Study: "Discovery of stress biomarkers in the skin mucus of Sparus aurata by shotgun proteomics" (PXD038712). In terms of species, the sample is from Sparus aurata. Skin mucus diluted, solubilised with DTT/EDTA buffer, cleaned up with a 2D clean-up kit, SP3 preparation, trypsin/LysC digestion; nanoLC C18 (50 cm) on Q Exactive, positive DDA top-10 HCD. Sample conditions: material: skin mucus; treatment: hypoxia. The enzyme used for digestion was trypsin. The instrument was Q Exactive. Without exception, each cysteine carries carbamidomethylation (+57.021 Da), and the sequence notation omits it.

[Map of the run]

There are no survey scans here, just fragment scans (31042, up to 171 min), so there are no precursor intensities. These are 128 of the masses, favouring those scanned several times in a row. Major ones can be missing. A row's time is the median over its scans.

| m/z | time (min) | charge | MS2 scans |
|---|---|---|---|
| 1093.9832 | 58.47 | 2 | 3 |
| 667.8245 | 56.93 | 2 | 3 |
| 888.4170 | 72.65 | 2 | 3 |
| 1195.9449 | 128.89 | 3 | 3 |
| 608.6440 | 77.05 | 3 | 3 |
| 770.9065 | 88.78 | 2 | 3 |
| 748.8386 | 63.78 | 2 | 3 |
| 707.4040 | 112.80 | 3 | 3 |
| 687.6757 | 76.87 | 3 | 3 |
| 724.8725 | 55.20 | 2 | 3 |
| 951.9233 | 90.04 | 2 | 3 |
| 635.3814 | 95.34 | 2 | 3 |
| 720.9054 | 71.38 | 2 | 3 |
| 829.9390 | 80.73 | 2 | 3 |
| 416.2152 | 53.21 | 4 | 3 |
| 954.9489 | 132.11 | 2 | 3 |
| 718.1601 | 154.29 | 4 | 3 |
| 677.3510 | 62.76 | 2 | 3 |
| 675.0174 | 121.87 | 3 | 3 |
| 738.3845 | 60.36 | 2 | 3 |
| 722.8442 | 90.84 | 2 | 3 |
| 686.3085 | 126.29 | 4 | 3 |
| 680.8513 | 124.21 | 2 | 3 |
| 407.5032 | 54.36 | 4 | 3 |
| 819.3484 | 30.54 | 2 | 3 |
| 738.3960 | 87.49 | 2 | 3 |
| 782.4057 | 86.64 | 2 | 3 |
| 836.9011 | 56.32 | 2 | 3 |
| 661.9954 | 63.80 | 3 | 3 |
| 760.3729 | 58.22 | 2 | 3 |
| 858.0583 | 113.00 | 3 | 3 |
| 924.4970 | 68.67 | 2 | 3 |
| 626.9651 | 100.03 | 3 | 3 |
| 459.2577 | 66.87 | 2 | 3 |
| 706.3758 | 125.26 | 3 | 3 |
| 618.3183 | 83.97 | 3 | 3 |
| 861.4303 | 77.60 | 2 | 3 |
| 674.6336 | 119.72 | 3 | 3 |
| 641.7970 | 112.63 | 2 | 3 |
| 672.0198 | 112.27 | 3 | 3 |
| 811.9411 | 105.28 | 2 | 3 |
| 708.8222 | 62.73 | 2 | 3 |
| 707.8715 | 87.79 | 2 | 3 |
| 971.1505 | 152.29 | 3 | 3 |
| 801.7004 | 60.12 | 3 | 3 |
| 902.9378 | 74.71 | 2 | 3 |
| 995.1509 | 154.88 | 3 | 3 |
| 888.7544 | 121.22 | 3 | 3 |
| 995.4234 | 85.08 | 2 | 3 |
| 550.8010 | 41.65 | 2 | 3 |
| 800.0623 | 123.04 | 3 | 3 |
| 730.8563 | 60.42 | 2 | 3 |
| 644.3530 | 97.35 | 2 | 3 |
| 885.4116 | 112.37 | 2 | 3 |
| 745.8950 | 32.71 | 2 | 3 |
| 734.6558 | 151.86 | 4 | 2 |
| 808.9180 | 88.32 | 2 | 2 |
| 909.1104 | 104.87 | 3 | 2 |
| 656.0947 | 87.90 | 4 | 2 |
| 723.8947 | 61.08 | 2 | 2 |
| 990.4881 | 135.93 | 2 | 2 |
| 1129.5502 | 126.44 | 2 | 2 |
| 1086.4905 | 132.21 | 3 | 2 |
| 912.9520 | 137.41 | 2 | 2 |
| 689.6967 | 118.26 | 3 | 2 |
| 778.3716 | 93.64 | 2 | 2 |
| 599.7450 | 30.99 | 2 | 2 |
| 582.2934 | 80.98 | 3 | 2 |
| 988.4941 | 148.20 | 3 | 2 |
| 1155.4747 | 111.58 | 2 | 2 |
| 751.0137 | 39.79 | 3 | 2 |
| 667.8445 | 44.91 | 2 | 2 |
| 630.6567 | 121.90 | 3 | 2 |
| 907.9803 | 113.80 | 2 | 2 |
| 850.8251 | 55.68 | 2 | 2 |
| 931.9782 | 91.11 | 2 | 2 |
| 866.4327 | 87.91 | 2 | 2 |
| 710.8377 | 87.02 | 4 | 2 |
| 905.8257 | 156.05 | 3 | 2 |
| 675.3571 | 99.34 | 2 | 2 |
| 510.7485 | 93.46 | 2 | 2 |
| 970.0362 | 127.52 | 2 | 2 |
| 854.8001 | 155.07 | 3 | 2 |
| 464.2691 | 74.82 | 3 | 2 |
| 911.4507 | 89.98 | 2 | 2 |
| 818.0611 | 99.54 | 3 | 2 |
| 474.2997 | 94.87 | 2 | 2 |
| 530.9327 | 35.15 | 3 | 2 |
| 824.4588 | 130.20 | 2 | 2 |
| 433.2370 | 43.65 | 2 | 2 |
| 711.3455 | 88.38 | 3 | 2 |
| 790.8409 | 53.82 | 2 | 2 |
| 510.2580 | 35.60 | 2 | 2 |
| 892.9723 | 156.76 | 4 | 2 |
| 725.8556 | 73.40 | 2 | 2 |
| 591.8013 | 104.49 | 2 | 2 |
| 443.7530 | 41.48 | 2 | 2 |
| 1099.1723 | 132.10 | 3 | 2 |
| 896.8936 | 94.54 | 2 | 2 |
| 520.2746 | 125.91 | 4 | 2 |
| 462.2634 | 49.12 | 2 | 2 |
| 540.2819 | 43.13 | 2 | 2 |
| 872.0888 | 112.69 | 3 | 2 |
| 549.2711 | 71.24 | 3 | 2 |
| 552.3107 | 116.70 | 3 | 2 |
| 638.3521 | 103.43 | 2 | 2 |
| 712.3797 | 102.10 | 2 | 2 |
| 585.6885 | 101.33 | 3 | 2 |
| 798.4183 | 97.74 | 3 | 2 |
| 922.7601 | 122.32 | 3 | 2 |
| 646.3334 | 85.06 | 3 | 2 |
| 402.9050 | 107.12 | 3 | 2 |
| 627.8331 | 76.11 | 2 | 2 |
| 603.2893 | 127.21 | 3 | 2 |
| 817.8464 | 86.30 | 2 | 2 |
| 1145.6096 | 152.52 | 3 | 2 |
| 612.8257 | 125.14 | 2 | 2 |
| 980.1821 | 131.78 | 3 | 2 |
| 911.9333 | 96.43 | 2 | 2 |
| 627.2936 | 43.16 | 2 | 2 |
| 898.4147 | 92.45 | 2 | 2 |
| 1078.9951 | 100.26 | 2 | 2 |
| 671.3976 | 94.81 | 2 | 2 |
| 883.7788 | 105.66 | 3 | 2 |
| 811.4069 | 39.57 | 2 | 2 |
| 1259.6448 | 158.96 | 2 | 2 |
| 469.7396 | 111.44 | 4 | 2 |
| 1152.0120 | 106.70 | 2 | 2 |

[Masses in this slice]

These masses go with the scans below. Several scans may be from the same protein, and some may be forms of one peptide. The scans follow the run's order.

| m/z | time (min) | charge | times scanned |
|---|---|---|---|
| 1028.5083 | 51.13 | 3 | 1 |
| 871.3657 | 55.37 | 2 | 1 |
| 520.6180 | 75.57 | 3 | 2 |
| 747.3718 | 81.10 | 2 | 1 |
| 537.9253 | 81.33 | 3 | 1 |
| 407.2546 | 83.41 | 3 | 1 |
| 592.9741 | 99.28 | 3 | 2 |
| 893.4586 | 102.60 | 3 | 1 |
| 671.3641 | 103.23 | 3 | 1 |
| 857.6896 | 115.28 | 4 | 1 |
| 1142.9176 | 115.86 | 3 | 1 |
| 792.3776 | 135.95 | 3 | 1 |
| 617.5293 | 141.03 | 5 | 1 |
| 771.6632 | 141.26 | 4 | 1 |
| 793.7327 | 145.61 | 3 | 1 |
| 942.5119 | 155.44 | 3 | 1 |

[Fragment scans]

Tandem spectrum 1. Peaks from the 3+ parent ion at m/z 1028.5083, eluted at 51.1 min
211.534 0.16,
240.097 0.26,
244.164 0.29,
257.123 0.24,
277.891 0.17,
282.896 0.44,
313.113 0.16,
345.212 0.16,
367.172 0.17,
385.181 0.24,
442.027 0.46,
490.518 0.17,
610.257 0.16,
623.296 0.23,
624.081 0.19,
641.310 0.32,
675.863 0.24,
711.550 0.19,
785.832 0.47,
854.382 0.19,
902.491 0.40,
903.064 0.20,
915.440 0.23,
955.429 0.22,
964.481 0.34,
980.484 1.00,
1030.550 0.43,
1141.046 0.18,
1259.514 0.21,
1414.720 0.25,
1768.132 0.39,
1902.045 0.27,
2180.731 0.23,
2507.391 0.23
Explained peaks: 244.164 y2 | 345.212 y3 | 902.491 y10 | 1030.550 y11 | 1414.720 y14 | 915.440 b8 | 641.310 b6-18 | 385.181 internal QQQ
Rank 1: ELSETVQQQQQQQNQQQQGGSAALTTPK [60%]; alternatively other [40%]

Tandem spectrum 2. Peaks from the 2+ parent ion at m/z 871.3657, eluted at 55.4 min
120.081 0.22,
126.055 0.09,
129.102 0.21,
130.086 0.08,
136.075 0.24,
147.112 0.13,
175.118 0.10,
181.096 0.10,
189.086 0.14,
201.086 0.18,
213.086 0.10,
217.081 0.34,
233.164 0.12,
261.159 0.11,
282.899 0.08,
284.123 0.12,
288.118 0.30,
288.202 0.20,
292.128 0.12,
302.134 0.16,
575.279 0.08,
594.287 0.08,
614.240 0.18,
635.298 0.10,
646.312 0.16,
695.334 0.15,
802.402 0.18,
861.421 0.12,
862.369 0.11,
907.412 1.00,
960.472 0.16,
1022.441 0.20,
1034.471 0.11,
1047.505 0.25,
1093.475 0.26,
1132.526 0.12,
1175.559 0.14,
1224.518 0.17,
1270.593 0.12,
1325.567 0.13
Explained peaks: 147.112 y1 | 594.287 y5 | 695.334 y6 | 907.412 y8 | 1022.441 y9 | 1093.475 y10 | 1224.518 y11 | 1325.567 y12 | 217.081 b2 | 288.118 b3 | 129.102 y1-18 | 130.086 y1-17 | 189.086 a2 | 201.086 internal EA | 213.086 internal DP | 284.123 internal ADP | 302.134 internal AET | 614.240 internal PDTNAD | 120.081 imm F
Rank 1: SEAETMADPDTNADFK [99%]

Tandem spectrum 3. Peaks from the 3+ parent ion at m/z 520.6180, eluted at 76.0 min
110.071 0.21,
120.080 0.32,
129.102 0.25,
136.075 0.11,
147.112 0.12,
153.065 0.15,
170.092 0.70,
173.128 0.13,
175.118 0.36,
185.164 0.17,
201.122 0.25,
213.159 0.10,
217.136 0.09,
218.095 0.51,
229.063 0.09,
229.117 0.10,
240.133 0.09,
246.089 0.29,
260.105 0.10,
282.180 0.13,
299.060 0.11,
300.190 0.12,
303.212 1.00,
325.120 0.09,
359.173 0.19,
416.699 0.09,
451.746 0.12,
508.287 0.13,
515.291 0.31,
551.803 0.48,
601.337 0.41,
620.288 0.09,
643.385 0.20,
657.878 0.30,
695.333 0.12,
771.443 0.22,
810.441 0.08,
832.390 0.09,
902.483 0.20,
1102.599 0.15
Explained peaks: 175.118 y1 | 303.212 y2 | 515.291 y4 | 643.385 y5 | 771.443 y6 | 902.483 y7 | 451.746 y7^2+ | 508.287 y8^2+ | 1102.599 y9 | 551.803 y9^2+ | 601.337 y10^2+ | 657.878 y11^2+ | 246.089 b2 | 359.173 b3 | 229.063 b2-17 | 218.095 a2 | 173.128 internal SL-28 | 185.164 internal LV-28 | 201.122 internal SL | 213.159 internal LV | 260.105 internal MQ | 282.180 internal LVS-18 | 300.190 internal LVS
Rank 1: NMLVSLMQKPDKR [99%]

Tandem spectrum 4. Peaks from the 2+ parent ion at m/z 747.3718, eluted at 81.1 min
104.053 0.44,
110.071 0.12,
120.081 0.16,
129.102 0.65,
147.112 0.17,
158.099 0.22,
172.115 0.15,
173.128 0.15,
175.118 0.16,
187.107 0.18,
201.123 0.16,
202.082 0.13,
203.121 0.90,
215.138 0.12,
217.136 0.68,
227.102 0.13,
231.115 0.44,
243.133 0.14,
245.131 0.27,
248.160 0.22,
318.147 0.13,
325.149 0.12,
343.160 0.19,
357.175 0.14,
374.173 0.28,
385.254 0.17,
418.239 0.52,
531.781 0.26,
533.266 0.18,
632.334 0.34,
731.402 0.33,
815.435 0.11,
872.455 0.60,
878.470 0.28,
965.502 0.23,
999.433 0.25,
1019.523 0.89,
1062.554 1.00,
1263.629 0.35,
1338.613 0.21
Explained peaks: 175.118 y1 | 418.239 y4 | 533.266 y5 | 632.334 y6 | 731.402 y7 | 878.470 y8 | 965.502 y9 | 1062.554 y10 | 531.781 y10^2+ | 1263.629 y12 | 231.115 b2 | 318.147 b3 | 203.121 a2 | 202.082 internal SN | 104.053 imm M | 120.081 imm F
Rank 1: MVSNPSFVVDGVSR [99%]
Looks chimeric with: VSSSIFGTNNTPLR/2 at m/z 746.89, with 187.107 b2 | 385.254 y3 | 815.435 y7 | 872.455 y8 | 1019.523 y9

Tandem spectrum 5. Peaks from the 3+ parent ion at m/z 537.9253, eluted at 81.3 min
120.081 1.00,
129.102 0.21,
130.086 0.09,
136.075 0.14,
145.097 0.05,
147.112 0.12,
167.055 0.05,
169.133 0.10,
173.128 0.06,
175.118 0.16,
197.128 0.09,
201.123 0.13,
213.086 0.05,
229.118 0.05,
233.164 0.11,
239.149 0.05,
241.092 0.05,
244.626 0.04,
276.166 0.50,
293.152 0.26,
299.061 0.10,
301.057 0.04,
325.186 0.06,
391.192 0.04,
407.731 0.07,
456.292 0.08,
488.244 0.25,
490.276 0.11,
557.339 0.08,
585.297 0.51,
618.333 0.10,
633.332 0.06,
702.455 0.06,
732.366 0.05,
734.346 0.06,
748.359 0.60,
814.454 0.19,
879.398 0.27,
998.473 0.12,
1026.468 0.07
Explained peaks: 175.118 y1 | 276.166 y2 | 391.192 y3 | 488.244 y4 | 244.626 y4^2+ | 585.297 y5 | 293.152 y5^2+ | 732.366 y6 | 633.332 b5 | 748.359 b6 | 879.398 b7 | 1026.468 b8 | 239.149 b2-17 | 120.081 b2-17^2+ | 998.473 a8 | 213.086 internal PD | 136.075 imm Y
Rank 1: VRYVDDMFPPDTR picked at isotope +1 [99%]

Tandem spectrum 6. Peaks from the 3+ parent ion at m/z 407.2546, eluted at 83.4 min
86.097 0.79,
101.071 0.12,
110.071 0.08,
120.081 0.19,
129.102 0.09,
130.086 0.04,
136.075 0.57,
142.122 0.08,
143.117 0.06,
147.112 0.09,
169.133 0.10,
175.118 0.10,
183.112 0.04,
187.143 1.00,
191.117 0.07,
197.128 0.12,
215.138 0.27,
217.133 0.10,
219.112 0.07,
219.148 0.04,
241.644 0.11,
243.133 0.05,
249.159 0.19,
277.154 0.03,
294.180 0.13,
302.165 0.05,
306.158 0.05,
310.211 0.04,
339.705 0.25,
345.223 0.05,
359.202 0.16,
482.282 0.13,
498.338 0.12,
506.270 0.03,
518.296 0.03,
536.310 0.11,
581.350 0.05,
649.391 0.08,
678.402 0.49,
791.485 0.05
Explained peaks: 175.118 y1 | 345.223 y3 | 482.282 y4 | 241.644 y4^2+ | 581.350 y5 | 678.402 y6 | 339.705 y6^2+ | 791.485 y7 | 215.138 b2 | 197.128 b2-18 | 310.211 b3-18 | 187.143 a2 | 86.097 imm L/I | 110.071 imm H
Rank 1: TILTIPVHGIR [99%]

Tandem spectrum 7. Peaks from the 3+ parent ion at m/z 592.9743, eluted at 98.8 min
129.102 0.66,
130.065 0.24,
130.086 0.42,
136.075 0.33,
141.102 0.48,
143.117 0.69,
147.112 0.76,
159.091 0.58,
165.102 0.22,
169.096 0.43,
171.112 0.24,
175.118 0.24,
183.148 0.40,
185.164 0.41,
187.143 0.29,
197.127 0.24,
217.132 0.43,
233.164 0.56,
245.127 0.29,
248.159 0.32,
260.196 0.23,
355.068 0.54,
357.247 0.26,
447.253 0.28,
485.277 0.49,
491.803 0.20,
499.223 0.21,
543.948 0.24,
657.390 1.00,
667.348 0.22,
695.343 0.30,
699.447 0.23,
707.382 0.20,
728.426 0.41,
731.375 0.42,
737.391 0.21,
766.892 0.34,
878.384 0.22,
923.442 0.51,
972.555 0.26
Explained peaks: 147.112 y1 | 248.159 y2 | 447.253 y4 | 657.390 y6 | 728.426 y7 | 731.375 y13^2+ | 766.892 y14^2+ | 543.948 y15^3+ | 245.127 b2 | 129.102 y1-18 | 130.086 y1-17 | 217.132 a2
Rank 1: FPASFFNTHAPIAQTK [90%]

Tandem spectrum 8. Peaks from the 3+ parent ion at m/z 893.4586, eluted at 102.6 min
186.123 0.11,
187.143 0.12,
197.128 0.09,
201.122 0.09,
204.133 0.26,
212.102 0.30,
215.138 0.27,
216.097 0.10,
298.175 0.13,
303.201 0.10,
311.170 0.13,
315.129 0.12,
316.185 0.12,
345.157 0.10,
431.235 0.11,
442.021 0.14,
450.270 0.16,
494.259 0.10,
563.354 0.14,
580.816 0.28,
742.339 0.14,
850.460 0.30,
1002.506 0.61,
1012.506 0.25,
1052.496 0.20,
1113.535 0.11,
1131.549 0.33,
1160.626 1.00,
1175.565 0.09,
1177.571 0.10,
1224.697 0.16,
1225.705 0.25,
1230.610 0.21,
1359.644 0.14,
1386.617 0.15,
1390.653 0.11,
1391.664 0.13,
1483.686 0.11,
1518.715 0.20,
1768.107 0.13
Explained peaks: 204.133 y2 | 303.201 y3 | 450.270 y4 | 563.354 y5 | 850.460 y8 | 1160.626 y11 | 580.816 y11^2+ | 1012.506 b10 | 1175.565 b11 | 1390.653 b14 | 1518.715 b15 | 186.123 y2-18 | 212.102 internal GGP | 216.097 internal SGA | 311.170 internal PNV | 1391.664 b14 iso1
Rank 1: KYGGPPPESVYSGAQPNVGTEIFVGK [90%]

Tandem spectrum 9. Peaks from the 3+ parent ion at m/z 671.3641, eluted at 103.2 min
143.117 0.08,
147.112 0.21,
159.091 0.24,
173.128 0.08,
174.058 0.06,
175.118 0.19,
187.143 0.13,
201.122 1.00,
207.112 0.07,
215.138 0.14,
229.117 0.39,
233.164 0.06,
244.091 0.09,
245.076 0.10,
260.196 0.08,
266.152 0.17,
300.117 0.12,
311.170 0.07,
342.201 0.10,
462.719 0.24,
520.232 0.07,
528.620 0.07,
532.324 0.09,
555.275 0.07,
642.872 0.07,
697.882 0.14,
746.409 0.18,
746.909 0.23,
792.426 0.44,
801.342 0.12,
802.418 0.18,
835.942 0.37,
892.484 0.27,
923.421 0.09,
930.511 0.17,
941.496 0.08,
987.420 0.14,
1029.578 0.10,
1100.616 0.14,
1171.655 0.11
Explained peaks: 147.112 y1 | 802.418 y6 | 930.511 y7 | 1029.578 y8 | 1100.616 y9 | 1171.655 y10 | 642.872 y11^2+ | 792.426 y14^2+ | 835.942 y15^2+ | 892.484 y16^2+ | 229.117 b2 | 342.201 b3 | 201.122 a2 | 300.117 internal PSD | 555.275 internal PSDLAA | 159.091 imm W
Rank 1: DILSPSDLAAVKWERPSK [99%]

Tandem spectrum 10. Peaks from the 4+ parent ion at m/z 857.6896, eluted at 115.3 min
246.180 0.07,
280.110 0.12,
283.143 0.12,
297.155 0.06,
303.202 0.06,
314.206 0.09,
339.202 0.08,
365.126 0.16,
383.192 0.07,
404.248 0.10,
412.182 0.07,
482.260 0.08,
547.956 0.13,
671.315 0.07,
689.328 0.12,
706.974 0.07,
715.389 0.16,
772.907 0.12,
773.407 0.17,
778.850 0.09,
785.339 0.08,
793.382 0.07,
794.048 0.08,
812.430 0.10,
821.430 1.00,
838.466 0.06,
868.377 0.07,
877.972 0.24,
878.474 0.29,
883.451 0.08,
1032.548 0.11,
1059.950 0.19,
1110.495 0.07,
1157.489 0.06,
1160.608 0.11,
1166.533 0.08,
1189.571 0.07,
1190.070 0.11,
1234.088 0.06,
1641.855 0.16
Explained peaks: 246.180 y2 | 303.202 y3 | 404.248 y4 | 838.466 y8 | 1032.548 y10 | 1160.608 y11 | 715.389 y14^2+ | 772.907 y15^2+ | 1641.855 y16 | 821.430 y16^2+ | 547.956 y16^3+ | 877.972 y17^2+ | 314.206 b3 | 689.328 b7 | 812.430 y16-18^2+ | 671.315 b7-18 | 383.192 internal LPN(+0.98)G | 412.182 internal PQGE | 482.260 internal PN(+0.98)GLV | 773.407 y15^2+ iso1 | 878.474 y17^2+ iso1
Rank 1: SLIGCGTPQGETSANTVLPN(+0.98)GLVQGHAYTVTGVK [90%]

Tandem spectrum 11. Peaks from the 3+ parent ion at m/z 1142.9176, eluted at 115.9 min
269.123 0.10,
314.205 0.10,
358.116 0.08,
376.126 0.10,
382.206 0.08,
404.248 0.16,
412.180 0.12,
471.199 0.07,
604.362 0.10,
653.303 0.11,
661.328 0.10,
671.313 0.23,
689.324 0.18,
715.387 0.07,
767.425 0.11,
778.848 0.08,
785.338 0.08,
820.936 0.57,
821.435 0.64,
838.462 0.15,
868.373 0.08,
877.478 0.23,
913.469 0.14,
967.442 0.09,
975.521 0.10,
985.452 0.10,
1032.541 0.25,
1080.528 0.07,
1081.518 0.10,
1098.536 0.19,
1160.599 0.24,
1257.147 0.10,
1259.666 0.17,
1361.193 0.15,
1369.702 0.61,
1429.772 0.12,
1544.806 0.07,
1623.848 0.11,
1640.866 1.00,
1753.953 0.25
Relative to scan 10, the neutral mass is about 1.00 Da lighter. The peaks in common include scan 10's b3, b7, y4, y8, y10, y11 and y14^2+. Shifted by that mass, divided by the ion's charge: that scan's y16 to 1640.866, y16^2+ to 820.936, y17^2+ to 877.478.
Explained peaks: 404.248 y4 | 604.362 y6 | 767.425 y7 | 838.462 y8 | 975.521 y9 | 1032.541 y10 | 1160.599 y11 | 1259.666 y12 | 1429.772 y14 | 715.387 y14^2+ | 1640.866 y16 | 820.936 y16^2+ | 1753.953 y17 | 877.478 y17^2+ | 1257.147 y25^2+ | 1369.702 y27^2+ | 314.205 b3 | 689.324 b7 | 821.435 y8-17 | 1623.848 y16-17 | 1361.193 y27-17^2+ | 671.313 b7-18 | 661.328 a7 | 269.123 internal PNG | 376.126 internal GCGT | 382.206 internal LPNG | 412.180 internal PQGE
Rank 1: SLIGCGTPQGETSANTVLPNGLVQGHAYTVTGVK [90%]

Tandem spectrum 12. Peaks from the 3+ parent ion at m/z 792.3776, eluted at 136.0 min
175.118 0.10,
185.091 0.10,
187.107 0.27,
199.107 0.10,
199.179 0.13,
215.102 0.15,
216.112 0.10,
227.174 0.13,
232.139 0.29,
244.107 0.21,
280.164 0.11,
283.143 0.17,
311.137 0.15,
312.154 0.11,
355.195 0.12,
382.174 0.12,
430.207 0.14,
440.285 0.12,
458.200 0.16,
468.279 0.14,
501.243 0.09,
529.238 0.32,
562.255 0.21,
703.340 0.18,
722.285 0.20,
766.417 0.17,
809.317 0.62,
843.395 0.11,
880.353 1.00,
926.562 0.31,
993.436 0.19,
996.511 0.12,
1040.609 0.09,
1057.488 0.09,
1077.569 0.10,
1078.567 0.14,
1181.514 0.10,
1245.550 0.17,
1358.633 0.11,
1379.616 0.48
Explained peaks: 175.118 y1 | 232.139 y2 | 562.255 y5 | 722.285 y6 | 809.317 y7 | 880.353 y8 | 993.436 y9 | 1181.514 y11 | 1379.616 y13 | 215.102 b2 | 458.200 b4 | 529.238 b5 | 996.511 b10 | 187.107 a2 | 430.207 a4 | 501.243 a5 | 185.091 internal PS | 199.107 internal PT | 216.112 internal GW-28 | 244.107 internal GW | 355.195 internal PSIG | 468.279 internal PSIGL
Rank 1: DVGWAPSIGLPTSTIASCSQDGR [99%]

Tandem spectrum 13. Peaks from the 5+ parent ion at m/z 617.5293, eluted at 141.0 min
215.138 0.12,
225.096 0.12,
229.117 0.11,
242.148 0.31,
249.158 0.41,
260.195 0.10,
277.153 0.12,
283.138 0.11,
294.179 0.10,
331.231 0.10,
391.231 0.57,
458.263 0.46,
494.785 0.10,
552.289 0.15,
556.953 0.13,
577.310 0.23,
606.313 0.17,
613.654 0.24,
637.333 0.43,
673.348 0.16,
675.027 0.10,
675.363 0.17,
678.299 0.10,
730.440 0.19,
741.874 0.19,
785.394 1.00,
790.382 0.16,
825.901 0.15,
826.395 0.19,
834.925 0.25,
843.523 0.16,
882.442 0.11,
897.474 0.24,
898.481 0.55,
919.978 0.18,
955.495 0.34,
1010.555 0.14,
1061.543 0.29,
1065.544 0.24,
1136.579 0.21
Explained peaks: 260.195 y2 | 331.231 y3 | 458.263 y8^2+ | 673.348 y12^2+ | 741.874 y13^2+ | 834.925 y15^2+ | 556.953 y15^3+ | 919.978 y17^2+ | 613.654 y17^3+ | 955.495 y18^2+ | 637.333 y18^3+ | 675.027 y19^3+ | 785.394 b7 | 898.481 b8 | 1061.543 b9 | 225.096 internal SH | 229.117 internal LD | 242.148 internal IAG | 249.158 internal IY-28 | 277.153 internal IY | 675.363 y19^3+ iso1
Rank 1: VAEKLDEIYIAGLVSHSDLDDRAIEALK [90%]

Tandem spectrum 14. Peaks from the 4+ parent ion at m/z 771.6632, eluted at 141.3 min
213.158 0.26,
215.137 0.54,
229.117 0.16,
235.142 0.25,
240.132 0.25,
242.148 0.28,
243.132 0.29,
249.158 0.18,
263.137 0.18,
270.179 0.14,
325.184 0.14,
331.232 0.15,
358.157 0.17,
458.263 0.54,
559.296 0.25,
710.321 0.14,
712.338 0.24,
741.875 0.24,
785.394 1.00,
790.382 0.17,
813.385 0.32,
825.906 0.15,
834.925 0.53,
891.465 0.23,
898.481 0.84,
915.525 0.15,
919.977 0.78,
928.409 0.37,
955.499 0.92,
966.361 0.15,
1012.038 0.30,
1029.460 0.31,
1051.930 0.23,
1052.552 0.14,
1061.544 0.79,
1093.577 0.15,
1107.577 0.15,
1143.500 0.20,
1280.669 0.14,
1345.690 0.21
The same neutral mass as scan 13, at another charge and at about the same time. Shared peaks include scan 13's b8, b9, y3, y8^2+, y13^2+, y15^2+, y17^2+ and y18^2+.
Explained peaks: 331.232 y3 | 915.525 y8 | 458.263 y8^2+ | 1345.690 y12 | 741.875 y13^2+ | 834.925 y15^2+ | 891.465 y16^2+ | 919.977 y17^2+ | 955.499 y18^2+ | 1012.038 y19^2+ | 1093.577 y20^2+ | 785.394 b7 | 898.481 b8 | 1061.544 b9 | 213.158 internal LV | 215.137 internal EI-28 | 229.117 internal LD | 242.148 internal IAG | 243.132 internal EI | 270.179 internal GLV | 358.157 internal LDE
Rank 1: VAEKLDEIYIAGLVSHSDLDDRAIEALK [90%]

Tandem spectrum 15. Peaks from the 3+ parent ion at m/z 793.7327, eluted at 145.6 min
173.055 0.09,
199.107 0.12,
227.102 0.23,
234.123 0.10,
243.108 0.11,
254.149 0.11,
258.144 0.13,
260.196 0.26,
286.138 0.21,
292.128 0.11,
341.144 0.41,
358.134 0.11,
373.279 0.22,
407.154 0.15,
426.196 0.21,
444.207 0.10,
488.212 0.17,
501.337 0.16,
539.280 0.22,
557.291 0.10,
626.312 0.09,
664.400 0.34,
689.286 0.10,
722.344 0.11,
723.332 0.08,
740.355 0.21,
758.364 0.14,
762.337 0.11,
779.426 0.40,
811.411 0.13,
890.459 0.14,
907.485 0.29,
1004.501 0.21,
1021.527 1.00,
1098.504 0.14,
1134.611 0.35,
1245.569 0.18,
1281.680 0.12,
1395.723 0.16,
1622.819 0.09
Explained peaks: 260.196 y2 | 373.279 y3 | 501.337 y4 | 664.400 y5 | 779.426 y6 | 907.485 y7 | 1021.527 y8 | 1134.611 y9 | 1281.680 y10 | 1395.723 y11 | 811.411 y13^2+ | 173.055 b2 | 286.138 b3 | 444.207 b5 | 557.291 b6 | 758.364 b8 | 1098.504 b11 | 1245.569 b12 | 890.459 y7-17 | 1004.501 y8-17 | 426.196 b5-18 | 539.280 b6-18 | 626.312 b7-18 | 740.355 b8-18 | 258.144 a3 | 199.107 internal PE-28 | 227.102 internal PE | 243.108 internal NQ | 292.128 internal YQ | 341.144 internal NPE | 358.134 internal NQD | 407.154 internal QDY | 488.212 internal PENF
Rank 1: DGLGTLSNPENFLNQDYQLLK [99%]

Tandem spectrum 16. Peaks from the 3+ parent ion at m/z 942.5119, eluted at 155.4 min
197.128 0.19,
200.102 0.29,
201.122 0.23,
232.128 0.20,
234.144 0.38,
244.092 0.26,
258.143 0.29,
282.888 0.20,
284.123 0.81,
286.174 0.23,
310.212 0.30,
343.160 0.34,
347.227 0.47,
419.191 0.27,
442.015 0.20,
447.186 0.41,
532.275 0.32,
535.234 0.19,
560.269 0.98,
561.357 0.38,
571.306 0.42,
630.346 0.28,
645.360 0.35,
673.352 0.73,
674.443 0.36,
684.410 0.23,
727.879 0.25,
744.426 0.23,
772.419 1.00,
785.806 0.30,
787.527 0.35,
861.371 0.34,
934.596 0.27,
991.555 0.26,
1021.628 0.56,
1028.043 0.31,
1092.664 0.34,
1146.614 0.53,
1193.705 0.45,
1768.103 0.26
Explained peaks: 234.144 y2 | 347.227 y3 | 561.357 y5 | 674.443 y6 | 787.527 y7 | 934.596 y8 | 1021.628 y9 | 1092.664 y10 | 1193.705 y11 | 284.123 b3 | 447.186 b4 | 560.269 b5 | 673.352 b6 | 772.419 b7 | 419.191 a4 | 532.275 a5 | 645.360 a6 | 744.426 a7 | 197.128 internal VP | 201.122 internal LS | 244.092 internal NE | 310.212 internal IVP
Rank 1: PGEYLIVPSTFNANETASFILTILSK [90%]

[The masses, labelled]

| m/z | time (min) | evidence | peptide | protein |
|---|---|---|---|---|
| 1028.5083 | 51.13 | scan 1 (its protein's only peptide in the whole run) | ELSETVQQQQQQQNQQQQGGSAALTTPK (uncertain) | ZMYND8, if the peptide is right (rests on one peptide) |
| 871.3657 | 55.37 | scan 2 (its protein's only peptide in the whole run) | SEAETMADPDTNADFK | sacs2 (rests on one peptide) |
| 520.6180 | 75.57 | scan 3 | NMLVSLMQKPDKR | Zgc:136872 (A0A671WTC6) |
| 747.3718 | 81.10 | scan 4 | MVSNPSFVVDGVSR | Zgc:136872 (A0A671WTC6) |
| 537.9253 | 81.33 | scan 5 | VRYVDDMFPPDTR picked at isotope +1 | Zgc:136872 (A0A671WTC6) |
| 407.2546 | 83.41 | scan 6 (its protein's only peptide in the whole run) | TILTIPVHGIR | IMPA1 (rests on one peptide) |
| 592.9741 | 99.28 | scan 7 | FPASFFNTHAPIAQTK | Zgc:136872 (A0A671WTC6) |
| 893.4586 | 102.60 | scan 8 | KYGGPPPESVYSGAQPNVGTEIFVGK | a variant or close relative of SYNCRIP |
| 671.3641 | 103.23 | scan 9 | DILSPSDLAAVKWERPSK | Zgc:136872 (A0A671WTC6) |
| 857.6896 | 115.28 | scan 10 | SLIGCGTPQGETSANTVLPN(+0.98)GLVQGHAYTVTGVK | Zgc:136872 (A0A671WTC6) |
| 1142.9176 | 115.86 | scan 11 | SLIGCGTPQGETSANTVLPNGLVQGHAYTVTGVK | Zgc:136872 (A0A671WTC6) |
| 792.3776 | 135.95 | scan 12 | DVGWAPSIGLPTSTIASCSQDGR | SEC13 |
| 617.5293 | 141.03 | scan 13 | VAEKLDEIYIAGLVSHSDLDDRAIEALK | SYNCRIP |
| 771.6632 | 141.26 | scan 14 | VAEKLDEIYIAGLVSHSDLDDRAIEALK | SYNCRIP |
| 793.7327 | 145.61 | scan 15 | DGLGTLSNPENFLNQDYQLLK | Zgc:136872 (A0A671WTC6) |
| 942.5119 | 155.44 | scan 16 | PGEYLIVPSTFNANETASFILTILSK | Zgc:136872 (A0A671WTC6) |

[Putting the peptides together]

- Scans 3, 4, 5, 7, 9, 10, 11, 15 and 16: 8 peptides of Zgc:136872 (LOC115565930, A0A671WTC6). These scans cover residues 18-38, 46-58, 63-94, 236-269, 405-417, 442-457 and 473-498 of its 628 residues.
- Scans 8, 13 and 14: 2 peptides of Synaptotagmin binding, cytoplasmic RNA interacting protein, like (SYNCRIP, A0A671YXQ6) or of its close relatives.